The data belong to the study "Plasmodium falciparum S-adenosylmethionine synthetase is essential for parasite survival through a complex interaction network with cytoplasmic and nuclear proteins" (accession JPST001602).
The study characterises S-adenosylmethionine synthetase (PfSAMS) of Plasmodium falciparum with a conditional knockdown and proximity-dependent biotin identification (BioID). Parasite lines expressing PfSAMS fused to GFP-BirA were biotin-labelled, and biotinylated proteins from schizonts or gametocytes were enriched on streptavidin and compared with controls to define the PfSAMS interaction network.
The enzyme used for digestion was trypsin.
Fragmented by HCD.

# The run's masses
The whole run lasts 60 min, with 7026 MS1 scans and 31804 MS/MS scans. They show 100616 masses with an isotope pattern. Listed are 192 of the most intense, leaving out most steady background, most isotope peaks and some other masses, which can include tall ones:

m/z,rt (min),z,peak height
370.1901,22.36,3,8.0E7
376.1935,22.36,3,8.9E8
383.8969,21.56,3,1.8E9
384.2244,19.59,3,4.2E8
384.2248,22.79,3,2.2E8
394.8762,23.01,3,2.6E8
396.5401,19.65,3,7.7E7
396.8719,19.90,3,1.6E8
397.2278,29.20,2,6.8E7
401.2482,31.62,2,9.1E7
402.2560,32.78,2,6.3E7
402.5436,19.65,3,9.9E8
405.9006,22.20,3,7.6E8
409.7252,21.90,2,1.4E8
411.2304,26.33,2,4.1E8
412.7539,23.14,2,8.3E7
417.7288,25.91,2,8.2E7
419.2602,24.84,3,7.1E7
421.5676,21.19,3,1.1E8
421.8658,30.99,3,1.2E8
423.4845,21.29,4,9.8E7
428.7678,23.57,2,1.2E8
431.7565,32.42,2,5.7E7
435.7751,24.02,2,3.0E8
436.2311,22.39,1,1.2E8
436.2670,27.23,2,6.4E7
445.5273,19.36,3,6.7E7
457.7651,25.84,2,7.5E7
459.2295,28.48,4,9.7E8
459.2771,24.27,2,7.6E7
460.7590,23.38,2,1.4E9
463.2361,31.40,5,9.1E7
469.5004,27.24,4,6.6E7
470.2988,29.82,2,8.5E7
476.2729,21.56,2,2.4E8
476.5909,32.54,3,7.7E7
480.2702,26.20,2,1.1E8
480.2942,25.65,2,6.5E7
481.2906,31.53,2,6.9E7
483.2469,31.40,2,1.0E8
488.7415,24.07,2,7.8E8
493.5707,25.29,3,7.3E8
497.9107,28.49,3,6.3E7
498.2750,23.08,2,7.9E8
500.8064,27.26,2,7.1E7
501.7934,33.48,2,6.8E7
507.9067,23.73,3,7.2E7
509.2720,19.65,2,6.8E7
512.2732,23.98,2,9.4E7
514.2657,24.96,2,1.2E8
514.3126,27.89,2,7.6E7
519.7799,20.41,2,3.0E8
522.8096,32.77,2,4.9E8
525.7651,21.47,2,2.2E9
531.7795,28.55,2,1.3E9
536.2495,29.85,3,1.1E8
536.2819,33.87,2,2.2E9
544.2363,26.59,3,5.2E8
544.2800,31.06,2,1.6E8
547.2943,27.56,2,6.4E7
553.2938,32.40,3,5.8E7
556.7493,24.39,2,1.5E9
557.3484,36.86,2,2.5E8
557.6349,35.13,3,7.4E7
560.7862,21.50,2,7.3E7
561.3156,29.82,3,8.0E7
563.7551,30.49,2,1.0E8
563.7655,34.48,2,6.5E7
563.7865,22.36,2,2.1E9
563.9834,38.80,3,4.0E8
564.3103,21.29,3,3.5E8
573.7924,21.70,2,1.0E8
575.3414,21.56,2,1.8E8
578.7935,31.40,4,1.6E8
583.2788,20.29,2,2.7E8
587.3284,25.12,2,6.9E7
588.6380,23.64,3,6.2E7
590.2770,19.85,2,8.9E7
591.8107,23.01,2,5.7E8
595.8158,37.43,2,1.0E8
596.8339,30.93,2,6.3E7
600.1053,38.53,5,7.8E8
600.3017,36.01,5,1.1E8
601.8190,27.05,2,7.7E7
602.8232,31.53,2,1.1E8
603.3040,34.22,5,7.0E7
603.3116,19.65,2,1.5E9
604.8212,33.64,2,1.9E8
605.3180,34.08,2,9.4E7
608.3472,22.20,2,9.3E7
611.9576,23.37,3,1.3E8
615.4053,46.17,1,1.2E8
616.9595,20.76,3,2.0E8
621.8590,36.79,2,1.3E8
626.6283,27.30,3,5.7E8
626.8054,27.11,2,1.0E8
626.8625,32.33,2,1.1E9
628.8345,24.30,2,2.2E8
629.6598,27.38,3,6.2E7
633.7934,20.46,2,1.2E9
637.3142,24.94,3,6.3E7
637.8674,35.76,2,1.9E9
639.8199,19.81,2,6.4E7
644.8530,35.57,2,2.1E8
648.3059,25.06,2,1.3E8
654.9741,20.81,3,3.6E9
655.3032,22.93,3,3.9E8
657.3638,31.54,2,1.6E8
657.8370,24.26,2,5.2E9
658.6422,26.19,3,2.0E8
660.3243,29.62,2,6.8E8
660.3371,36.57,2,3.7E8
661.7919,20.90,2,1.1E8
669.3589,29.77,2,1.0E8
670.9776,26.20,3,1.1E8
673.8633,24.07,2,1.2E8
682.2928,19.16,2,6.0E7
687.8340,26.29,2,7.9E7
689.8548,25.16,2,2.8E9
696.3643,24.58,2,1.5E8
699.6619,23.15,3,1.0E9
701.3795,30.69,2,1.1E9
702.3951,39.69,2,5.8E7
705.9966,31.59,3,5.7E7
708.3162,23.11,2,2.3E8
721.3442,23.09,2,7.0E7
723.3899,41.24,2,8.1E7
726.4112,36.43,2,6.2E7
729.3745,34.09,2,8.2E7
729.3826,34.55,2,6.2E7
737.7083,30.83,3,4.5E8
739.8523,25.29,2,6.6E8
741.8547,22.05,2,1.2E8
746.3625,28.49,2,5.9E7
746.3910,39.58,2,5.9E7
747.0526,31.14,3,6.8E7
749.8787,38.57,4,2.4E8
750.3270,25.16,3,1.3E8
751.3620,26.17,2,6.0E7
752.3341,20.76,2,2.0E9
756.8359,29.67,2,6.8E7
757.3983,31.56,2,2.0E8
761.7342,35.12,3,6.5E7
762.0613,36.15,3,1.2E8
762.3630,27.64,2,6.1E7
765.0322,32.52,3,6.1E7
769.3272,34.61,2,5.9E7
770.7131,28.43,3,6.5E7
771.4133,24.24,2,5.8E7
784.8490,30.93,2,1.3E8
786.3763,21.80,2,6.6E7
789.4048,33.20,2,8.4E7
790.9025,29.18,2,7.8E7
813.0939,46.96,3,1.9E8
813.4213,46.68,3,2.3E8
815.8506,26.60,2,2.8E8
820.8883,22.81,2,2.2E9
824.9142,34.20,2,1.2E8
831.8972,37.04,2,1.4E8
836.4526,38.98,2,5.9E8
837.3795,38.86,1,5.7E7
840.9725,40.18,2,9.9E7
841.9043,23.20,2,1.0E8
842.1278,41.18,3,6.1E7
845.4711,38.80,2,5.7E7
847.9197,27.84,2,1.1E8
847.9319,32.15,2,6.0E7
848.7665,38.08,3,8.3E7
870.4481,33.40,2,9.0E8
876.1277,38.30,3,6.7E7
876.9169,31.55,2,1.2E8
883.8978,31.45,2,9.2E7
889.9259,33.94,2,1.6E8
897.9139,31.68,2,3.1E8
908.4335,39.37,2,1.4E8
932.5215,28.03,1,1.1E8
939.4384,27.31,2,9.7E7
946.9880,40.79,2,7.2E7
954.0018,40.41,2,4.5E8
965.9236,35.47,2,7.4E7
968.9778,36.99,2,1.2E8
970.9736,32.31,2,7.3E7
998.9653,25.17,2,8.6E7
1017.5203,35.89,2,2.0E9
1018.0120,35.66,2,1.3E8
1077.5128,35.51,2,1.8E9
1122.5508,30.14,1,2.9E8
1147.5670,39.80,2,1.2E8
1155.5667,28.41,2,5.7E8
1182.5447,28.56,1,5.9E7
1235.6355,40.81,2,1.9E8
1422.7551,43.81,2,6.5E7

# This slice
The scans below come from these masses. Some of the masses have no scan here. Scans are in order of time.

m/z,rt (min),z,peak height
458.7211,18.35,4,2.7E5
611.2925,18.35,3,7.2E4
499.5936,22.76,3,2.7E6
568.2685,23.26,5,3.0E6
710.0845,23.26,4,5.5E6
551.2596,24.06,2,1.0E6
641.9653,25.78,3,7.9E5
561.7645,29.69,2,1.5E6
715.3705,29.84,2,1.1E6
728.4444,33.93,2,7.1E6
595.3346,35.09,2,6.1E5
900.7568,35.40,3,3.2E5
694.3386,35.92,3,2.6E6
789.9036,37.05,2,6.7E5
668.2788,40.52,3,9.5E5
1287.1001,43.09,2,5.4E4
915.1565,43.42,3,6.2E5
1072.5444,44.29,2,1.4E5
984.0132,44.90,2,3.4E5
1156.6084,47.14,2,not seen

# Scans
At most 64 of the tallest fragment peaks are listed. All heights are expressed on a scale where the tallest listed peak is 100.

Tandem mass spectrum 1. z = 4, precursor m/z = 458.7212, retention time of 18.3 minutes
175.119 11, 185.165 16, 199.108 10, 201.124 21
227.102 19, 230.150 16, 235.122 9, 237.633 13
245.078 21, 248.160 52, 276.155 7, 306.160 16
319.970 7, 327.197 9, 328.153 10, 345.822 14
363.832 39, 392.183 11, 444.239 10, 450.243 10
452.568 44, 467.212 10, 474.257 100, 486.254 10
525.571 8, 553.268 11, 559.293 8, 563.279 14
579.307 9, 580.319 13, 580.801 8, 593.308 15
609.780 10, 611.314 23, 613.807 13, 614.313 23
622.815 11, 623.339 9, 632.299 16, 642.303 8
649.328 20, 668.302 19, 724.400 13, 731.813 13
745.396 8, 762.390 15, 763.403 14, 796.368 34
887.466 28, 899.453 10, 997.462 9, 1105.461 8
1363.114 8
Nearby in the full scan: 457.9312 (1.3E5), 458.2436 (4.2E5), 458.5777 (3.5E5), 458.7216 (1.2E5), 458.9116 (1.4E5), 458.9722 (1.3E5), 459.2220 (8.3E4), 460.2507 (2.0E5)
Candidates, best first: {"AGIKDEIDGHQDSYQR": "confident"}
Ions assigned: y1 (175.119) | y4 (553.268) | y5 (668.302) | y6 (796.368) | y7(2+) (467.212) | y9 (1105.461) | y10(2+) (609.780) | y12(2+) (731.813) | b6 (614.313) | b9 (899.453)

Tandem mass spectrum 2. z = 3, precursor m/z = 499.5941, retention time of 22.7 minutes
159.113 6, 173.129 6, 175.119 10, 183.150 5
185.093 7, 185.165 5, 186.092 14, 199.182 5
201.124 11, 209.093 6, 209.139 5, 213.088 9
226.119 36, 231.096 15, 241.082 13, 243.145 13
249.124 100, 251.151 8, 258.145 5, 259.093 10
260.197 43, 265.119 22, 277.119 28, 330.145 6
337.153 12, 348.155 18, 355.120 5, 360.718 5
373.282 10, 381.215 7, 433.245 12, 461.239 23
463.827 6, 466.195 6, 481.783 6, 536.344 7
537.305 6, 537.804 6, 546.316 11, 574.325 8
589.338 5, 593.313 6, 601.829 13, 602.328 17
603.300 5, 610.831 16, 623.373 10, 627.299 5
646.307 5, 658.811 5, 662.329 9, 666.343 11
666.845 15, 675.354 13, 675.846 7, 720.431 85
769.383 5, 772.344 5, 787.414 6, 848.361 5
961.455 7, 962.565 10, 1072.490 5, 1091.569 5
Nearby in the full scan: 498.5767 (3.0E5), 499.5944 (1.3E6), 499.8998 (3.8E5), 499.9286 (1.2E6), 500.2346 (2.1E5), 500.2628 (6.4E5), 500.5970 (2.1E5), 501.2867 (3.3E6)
Candidates, best first: {"FEEENKPSYILK": "confident"}
Ions assigned: y2 (260.197) | y3 (373.282) | y4 (536.344) | y5 (623.373) | y6 (720.431) | y6(2+) (360.718) | y8 (962.565) | y8(2+) (481.783) | y9(2+) (546.316) | y10(2+) (610.831) | y11(2+) (675.354) | b2 (277.119) | b11(2+) (675.846) | y9-18(2+) (537.305) | y9-17(2+) (537.804) | y10-18(2+) (601.829) | y10-17(2+) (602.328) | y11-18(2+) (666.343) | y11-17(2+) (666.845) | a2 (249.124) | int PS (185.093) | int EE-28 (231.096) | int EE-18 (241.082) | int NK (243.145) | int EE (259.093) | int PSY-18 (330.145) | int PSY (348.155) | int PSYI (461.239) | int PSYIL (574.325)

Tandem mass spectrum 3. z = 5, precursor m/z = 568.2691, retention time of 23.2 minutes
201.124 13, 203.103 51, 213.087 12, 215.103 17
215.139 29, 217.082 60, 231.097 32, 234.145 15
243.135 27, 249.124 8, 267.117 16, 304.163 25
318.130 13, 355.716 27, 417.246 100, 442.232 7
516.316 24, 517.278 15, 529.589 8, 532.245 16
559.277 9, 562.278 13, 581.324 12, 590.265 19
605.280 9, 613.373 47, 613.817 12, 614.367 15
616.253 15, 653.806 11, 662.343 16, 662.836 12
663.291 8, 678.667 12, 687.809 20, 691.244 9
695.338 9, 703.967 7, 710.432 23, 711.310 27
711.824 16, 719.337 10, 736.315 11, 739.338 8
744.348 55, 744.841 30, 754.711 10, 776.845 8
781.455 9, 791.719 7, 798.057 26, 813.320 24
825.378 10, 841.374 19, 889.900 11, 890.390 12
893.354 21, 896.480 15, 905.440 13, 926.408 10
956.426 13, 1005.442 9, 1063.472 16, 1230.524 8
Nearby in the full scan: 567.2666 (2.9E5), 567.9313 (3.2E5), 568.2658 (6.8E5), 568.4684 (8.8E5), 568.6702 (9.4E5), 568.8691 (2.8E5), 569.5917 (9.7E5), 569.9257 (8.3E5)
Candidates, best first: {"SETEEDLDLERDEDKHDAPPVIER": "confident"}
Ions assigned: y2 (304.163) | y3 (417.246) | y4 (516.316) | y5 (613.373) | y6 (710.432) | y6(2+) (355.716) | y7 (781.455) | y8 (896.480) | y9(2+) (517.278) | y10(2+) (581.324) | y17(3+) (678.667) | y19(3+) (754.711) | b2 (217.082) | b3 (318.130) | b6 (691.244)

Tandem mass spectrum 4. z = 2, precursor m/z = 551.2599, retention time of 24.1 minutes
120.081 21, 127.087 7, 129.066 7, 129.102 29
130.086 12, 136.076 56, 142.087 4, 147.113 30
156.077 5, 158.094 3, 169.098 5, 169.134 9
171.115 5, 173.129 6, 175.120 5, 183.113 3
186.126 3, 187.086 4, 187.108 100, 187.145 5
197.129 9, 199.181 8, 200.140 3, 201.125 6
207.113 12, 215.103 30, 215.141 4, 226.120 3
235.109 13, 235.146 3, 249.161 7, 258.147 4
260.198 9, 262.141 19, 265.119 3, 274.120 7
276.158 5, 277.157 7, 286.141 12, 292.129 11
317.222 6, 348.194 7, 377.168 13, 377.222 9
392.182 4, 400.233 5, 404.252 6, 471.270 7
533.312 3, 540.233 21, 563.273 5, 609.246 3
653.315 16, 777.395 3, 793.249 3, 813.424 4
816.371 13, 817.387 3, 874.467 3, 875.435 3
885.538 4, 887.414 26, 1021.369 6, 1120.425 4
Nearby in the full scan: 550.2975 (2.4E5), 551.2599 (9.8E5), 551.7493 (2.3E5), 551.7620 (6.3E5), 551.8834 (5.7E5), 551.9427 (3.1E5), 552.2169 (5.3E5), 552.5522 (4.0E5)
Candidates, best first: {"DVAYLYDDK": "confident"}
Ions assigned: y1 (147.113) | y2 (262.141) | y3 (377.168) | y4 (540.233) | y5 (653.315) | y6 (816.371) | y7 (887.414) | b2 (215.103) | b3 (286.141) | y1-18 (129.102) | y1-17 (130.086) | a2 (187.108) | a3 (258.147) | int VA (171.115) | int AY-28 (207.113) | int AY (235.109) | int YL-28 (249.161) | int YL (277.157) | int AYL (348.194) | int LYD (392.182) | immonium Y (136.076)

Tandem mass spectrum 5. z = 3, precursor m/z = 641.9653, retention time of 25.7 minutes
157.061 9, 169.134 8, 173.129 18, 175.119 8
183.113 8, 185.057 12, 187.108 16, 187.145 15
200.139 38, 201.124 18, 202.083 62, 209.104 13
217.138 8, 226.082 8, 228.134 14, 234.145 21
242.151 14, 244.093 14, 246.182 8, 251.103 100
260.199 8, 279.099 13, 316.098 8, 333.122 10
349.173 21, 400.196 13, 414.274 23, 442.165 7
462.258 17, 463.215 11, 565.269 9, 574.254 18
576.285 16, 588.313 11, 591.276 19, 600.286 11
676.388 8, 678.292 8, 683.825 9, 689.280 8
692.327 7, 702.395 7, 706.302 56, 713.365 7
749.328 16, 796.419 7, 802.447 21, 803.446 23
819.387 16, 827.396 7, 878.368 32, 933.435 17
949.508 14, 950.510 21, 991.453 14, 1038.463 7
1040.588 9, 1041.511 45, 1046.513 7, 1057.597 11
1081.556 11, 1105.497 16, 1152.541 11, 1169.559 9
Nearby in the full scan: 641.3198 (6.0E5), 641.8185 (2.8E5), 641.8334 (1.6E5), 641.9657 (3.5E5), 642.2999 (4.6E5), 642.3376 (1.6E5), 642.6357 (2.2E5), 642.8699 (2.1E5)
Candidates, best first: {"DYYVHAEINIDQNDSK": "confident"}
Ions assigned: y2 (234.145) | y3 (349.173) | y4 (463.215) | y5 (591.276) | y6 (706.302) | y7 (819.387) | y8 (933.435) | y9 (1046.513) | y12(2+) (692.327) | b2 (279.099) | b3 (442.165) | b5 (678.292) | b6 (749.328) | b7 (878.368) | b8 (991.453) | b9 (1105.497) | y5-17 (574.254) | y6-17 (689.280) | a2 (251.103) | int YVH (400.196)

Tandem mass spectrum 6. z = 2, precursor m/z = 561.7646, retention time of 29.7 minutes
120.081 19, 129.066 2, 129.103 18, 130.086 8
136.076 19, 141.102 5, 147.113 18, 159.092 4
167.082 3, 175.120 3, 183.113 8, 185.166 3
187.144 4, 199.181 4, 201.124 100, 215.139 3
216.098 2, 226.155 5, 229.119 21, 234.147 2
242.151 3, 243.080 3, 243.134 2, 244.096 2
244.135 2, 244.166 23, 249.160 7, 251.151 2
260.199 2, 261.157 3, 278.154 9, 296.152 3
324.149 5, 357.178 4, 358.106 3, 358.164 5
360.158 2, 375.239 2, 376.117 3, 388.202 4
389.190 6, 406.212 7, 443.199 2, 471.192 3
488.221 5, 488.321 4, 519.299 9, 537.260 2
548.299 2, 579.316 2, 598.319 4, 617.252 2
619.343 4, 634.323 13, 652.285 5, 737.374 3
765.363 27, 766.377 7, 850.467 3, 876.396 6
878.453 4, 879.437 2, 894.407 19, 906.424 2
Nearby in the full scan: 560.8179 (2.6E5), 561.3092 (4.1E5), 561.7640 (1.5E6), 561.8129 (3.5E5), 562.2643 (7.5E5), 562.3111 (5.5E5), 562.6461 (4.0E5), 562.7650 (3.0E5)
Candidates, best first: {"DLEMDLQMK": "confident"}
Ions assigned: y1 (147.113) | y2 (278.154) | y3 (406.212) | y4 (519.299) | y5 (634.323) | y6 (765.363) | y7 (894.407) | b2 (229.119) | b3 (358.164) | y1-18 (129.103) | y1-17 (130.086) | y3-18 (388.202) | y3-17 (389.190) | y7-18 (876.396) | b4-18 (471.192) | a2 (201.124) | int LE-28 (215.139) | int LQ (242.151) | int LE (243.134) | int DLQ (357.178) | int EMD-18 (358.106) | int MDL (360.158) | int EMD (376.117) | int MDLQ (488.221)

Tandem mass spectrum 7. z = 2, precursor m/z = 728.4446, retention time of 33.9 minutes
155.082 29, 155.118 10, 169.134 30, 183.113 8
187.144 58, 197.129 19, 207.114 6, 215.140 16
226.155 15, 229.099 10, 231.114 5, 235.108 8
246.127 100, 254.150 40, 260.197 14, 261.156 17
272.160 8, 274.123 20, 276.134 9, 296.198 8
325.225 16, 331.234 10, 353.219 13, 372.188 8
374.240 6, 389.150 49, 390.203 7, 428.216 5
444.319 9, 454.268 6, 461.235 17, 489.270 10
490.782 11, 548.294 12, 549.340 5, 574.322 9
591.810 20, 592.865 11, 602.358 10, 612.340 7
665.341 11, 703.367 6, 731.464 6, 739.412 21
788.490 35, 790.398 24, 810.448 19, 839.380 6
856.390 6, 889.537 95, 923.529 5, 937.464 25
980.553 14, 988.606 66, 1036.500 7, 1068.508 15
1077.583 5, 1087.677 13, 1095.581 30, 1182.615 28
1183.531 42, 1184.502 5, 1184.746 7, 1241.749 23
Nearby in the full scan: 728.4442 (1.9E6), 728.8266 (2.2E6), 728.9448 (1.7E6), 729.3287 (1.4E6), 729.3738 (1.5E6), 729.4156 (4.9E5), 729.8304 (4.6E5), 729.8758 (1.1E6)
Candidates, best first: {"TLGPVVTGTSVIAIK": "confident"}
Ions assigned: y2 (260.197) | y3 (331.234) | y4 (444.319) | y7 (731.464) | y8 (788.490) | y9 (889.537) | y10 (988.606) | y11 (1087.677) | y12(2+) (592.865) | y13 (1241.749) | b2 (215.140) | b3 (272.160) | b2-18 (197.129) | b3-18 (254.150) | b6-18 (549.340) | a2 (187.144) | int PVV (296.198) | int GPVV (353.219) | int PVVTG (454.268)
Looks chimeric with: C(+57.02)LDMFSELAENK (2+, m/z 728.83): y2 (261.156) | b2 (274.123) | b3 (389.150) | y4 (461.235) | y5 (574.322) | y6 (703.367) | y7 (790.398) | y8 (937.464) | y9 (1068.508) | y10 (1183.531)

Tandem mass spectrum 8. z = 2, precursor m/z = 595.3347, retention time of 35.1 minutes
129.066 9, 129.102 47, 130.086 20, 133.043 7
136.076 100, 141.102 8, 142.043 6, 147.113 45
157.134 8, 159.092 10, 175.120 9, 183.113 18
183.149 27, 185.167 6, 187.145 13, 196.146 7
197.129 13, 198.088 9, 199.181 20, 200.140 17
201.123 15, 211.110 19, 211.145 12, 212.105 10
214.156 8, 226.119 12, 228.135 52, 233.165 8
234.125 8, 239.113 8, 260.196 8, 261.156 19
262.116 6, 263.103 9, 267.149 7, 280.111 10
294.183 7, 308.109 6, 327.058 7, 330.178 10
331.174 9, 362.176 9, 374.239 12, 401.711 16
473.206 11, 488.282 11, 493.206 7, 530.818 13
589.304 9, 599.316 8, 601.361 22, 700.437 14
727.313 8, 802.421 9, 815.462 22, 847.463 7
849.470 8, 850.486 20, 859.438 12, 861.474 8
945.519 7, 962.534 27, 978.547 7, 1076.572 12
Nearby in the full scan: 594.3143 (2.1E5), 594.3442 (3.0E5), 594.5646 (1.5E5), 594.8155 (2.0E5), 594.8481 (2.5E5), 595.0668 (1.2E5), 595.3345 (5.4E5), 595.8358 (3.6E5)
Candidates, best first: {"LNFDVLNINK": "confident"}
Ions assigned: y1 (147.113) | y2 (261.156) | y3 (374.239) | y4 (488.282) | y5 (601.361) | y6 (700.437) | y7 (815.462) | y8 (962.534) | y9 (1076.572) | b2 (228.135) | b5 (589.304) | y1-18 (129.102) | y1-17 (130.086) | b2-17 (211.110) | b4-17 (473.206) | a2 (200.140)

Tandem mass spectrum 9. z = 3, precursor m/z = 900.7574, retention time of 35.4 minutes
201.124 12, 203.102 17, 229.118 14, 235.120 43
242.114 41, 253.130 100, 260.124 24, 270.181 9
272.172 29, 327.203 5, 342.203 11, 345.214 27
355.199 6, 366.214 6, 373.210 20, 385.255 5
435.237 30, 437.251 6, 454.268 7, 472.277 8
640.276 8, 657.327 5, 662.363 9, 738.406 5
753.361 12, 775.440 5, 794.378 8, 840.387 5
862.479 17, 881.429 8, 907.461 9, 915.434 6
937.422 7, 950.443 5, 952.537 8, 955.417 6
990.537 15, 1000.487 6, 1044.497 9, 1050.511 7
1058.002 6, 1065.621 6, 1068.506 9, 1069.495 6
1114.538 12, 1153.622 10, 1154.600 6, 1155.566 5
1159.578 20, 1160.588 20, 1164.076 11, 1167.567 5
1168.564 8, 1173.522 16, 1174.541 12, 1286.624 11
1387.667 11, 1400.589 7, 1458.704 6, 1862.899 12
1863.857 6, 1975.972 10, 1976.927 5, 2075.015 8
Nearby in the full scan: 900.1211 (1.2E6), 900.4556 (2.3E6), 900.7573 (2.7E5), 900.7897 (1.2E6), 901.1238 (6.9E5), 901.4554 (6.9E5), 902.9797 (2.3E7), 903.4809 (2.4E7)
Candidates, best first: {"IHEEMIQTC(+57.02)EEFYQSLNIPYR": "confident"}
Ions assigned: y3 (435.237) | y5 (662.363) | y6 (775.440) | y7 (862.479) | y8 (990.537) | b5 (640.276) | b6 (753.361) | b7 (881.429) | b11 (1400.589) | b19-17(2+) (1173.522)

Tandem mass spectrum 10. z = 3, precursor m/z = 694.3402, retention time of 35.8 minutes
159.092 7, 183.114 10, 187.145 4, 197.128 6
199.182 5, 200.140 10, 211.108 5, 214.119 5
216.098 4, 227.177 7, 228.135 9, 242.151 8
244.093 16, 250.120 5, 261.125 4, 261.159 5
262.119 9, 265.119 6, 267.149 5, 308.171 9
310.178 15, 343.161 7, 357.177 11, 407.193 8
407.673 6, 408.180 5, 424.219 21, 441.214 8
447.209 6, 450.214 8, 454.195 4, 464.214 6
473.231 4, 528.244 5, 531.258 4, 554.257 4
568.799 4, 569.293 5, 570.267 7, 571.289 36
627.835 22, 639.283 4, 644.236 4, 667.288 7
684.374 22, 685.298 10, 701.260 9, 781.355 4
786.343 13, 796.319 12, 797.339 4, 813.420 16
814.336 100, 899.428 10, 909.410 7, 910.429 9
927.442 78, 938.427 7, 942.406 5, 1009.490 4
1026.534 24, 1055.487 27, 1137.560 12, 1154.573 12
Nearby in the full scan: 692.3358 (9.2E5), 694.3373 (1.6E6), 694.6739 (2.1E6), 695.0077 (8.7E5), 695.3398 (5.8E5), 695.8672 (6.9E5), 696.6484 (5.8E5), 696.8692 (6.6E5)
Candidates, best first: {"IGHFDDEIQVNELFNYK": "confident"}
Ions assigned: y2 (310.178) | y3 (424.219) | y4 (571.289) | y5 (684.374) | y6 (813.420) | y7 (927.442) | y8 (1026.534) | y9 (1154.573) | b3 (308.171) | b5 (570.267) | b6 (685.298) | b7 (814.336) | b7(2+) (407.673) | b8(2+) (464.214) | b9 (1055.487) | b9(2+) (528.244) | y3-17 (407.193) | y4-17 (554.257) | y7-17 (910.429) | y8-17 (1009.490) | y9-17 (1137.560) | y9-18(2+) (568.799) | y9-17(2+) (569.293) | b6-18 (667.288) | b7-18 (796.319) | b8-18 (909.410) | a7 (786.343) | int QV-28 (200.140) | int VN (214.119) | int NE-28 (216.098) | int QV (228.135) | int IQ (242.151) | int NE (244.093) | int LF (261.159) | int FN (262.119) | int VNE (343.161) | int NEL (357.177)

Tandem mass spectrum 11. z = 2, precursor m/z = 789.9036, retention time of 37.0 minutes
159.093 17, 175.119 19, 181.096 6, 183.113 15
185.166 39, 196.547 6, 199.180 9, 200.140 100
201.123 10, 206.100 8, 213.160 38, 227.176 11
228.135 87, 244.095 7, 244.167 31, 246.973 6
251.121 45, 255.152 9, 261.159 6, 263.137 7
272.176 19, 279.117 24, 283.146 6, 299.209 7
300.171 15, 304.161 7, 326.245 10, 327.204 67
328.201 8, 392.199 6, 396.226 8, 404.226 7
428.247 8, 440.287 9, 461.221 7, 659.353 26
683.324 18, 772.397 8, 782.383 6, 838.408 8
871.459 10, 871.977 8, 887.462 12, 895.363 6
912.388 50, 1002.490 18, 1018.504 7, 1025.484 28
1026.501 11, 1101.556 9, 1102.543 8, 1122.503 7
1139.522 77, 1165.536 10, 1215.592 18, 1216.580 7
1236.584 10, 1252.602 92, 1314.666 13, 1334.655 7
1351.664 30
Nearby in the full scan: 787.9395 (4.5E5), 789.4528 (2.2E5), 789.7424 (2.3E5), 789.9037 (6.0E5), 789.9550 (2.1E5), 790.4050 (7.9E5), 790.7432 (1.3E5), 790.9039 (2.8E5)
Candidates, best first: {"NLVLNINDMTFER": "confident"}
Ions assigned: y1 (175.119) | y2 (304.161) | y5 (683.324) | y7 (912.388) | y8 (1025.484) | y9 (1139.522) | y10 (1252.602) | y11 (1351.664) | b2 (228.135) | b3 (327.204) | b4 (440.287) | y7-17 (895.363) | y9-17 (1122.503) | y11-17 (1334.655) | a2 (200.140) | a3 (299.209) | int LV-28 (185.166) | int LV (213.160) | int LVL (326.245)

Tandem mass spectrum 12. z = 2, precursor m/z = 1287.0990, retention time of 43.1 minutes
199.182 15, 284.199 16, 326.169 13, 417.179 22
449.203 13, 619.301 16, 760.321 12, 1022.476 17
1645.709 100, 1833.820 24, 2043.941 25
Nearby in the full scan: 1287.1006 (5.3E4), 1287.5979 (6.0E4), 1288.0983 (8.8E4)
Candidates, best first: {"ILGMDPLSTPFDNEFYNGLC(+57.02)NR": "tentative"}
Ions assigned: y3 (449.203) | y5 (619.301) | y13 (1645.709) | y15 (1833.820) | y17 (2043.941) | y17(2+) (1022.476) | b3 (284.199) | a2 (199.182)

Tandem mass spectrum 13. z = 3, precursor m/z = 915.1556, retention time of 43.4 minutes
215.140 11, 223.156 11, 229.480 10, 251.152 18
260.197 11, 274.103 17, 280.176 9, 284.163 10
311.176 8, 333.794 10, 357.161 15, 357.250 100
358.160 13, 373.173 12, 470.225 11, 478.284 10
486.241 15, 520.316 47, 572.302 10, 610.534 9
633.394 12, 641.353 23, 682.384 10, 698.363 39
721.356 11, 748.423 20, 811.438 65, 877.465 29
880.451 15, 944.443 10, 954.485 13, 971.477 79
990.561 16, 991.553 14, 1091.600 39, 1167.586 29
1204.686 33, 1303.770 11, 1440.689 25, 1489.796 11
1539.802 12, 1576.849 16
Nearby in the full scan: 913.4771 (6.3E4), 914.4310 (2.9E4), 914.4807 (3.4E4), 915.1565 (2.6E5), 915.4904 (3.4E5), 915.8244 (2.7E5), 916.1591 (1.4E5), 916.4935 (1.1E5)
Candidates, best first: {"HIINYGIC(+57.02)PVSGEVLTLEDLYPIK": "confident"}
Ions assigned: y2 (260.197) | y3 (357.250) | y4 (520.316) | y5 (633.394) | y6 (748.423) | y7 (877.465) | y8 (990.561) | y9 (1091.600) | y10 (1204.686) | y11 (1303.770) | y13 (1489.796) | y14 (1576.849) | b2 (251.152) | b4 (478.284) | b5 (641.353) | b6 (698.363) | b7 (811.438) | b8 (971.477) | b8(2+) (486.241) | b10 (1167.586) | b13 (1440.689) | a2 (223.156) | int LT (215.140) | int SGE (274.103) | int PVS (284.163) | int C(+57.02)PV (357.161) | int LED (358.160) | int VSGE (373.173) | int PVSGE (470.225)

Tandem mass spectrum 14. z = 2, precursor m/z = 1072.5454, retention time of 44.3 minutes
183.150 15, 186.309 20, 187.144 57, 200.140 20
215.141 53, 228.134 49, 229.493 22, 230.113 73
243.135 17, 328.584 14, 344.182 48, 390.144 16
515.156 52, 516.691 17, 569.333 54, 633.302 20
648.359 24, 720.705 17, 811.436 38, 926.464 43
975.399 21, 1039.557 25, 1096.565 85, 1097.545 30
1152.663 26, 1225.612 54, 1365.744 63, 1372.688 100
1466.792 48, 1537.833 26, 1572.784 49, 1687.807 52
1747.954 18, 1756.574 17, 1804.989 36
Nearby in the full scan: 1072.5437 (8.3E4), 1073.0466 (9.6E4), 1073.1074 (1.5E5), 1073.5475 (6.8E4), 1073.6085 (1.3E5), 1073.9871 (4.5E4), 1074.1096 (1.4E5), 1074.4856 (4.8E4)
Candidates, best first: {"TIEIDSLFEGIDYSVTVSR": "confident"}
Ions assigned: y6 (648.359) | y7 (811.436) | y8 (926.464) | y9 (1039.557) | y10 (1096.565) | y11 (1225.612) | y12 (1372.688) | y14 (1572.784) | y15 (1687.807) | b2 (215.141) | b3 (344.182) | a2 (187.144) | int IE (243.135)

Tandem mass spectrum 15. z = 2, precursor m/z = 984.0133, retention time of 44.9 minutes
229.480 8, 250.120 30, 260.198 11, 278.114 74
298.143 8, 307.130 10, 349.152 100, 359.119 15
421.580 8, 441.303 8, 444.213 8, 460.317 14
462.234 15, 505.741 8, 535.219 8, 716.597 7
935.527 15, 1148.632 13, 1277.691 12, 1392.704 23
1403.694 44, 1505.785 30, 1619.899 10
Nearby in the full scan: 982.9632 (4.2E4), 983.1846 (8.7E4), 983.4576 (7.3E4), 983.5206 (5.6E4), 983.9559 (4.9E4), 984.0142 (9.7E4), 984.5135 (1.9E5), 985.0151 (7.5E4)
Candidates, best first: {"NYAILDENVNDFVSLLK": "confident"}
Ions assigned: y2 (260.198) | y4 (460.317) | y8 (935.527) | y10 (1148.632) | y11 (1277.691) | y12 (1392.704) | y13 (1505.785) | b2 (278.114) | b3 (349.152) | b4 (462.234) | a2 (250.120) | int DEN (359.119)

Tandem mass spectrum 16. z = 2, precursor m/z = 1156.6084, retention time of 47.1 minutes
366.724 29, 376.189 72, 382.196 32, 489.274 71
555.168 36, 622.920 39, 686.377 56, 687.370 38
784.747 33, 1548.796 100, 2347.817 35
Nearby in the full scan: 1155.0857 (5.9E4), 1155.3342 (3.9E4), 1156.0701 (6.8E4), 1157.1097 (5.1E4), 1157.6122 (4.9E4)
Candidates, best first: {"DFLLYIPTFTNSTIPEIAEK": "tentative"}
Ions assigned: y6 (686.377) | b3 (376.189) | b4 (489.274)

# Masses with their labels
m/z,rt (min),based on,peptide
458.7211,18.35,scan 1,AGIKDEIDGHQDSYQR
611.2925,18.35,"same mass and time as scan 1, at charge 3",AGIKDEIDGHQDSYQR
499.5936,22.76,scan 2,FEEENKPSYILK
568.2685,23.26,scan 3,SETEEDLDLERDEDKHDAPPVIER
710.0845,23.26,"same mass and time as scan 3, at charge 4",SETEEDLDLERDEDKHDAPPVIER
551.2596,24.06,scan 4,DVAYLYDDK
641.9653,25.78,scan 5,DYYVHAEINIDQNDSK
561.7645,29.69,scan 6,DLEMDLQMK
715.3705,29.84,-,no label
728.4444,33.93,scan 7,TLGPVVTGTSVIAIK
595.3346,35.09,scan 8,LNFDVLNINK
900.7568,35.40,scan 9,IHEEMIQTC(+57.02)EEFYQSLNIPYR
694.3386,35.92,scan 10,IGHFDDEIQVNELFNYK
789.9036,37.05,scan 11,NLVLNINDMTFER
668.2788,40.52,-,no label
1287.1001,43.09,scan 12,ILGMDPLSTPFDNEFYNGLC(+57.02)NR (uncertain)
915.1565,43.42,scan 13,HIINYGIC(+57.02)PVSGEVLTLEDLYPIK
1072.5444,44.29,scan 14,TIEIDSLFEGIDYSVTVSR
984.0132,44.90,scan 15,NYAILDENVNDFVSLLK
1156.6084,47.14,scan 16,DFLLYIPTFTNSTIPEIAEK (uncertain)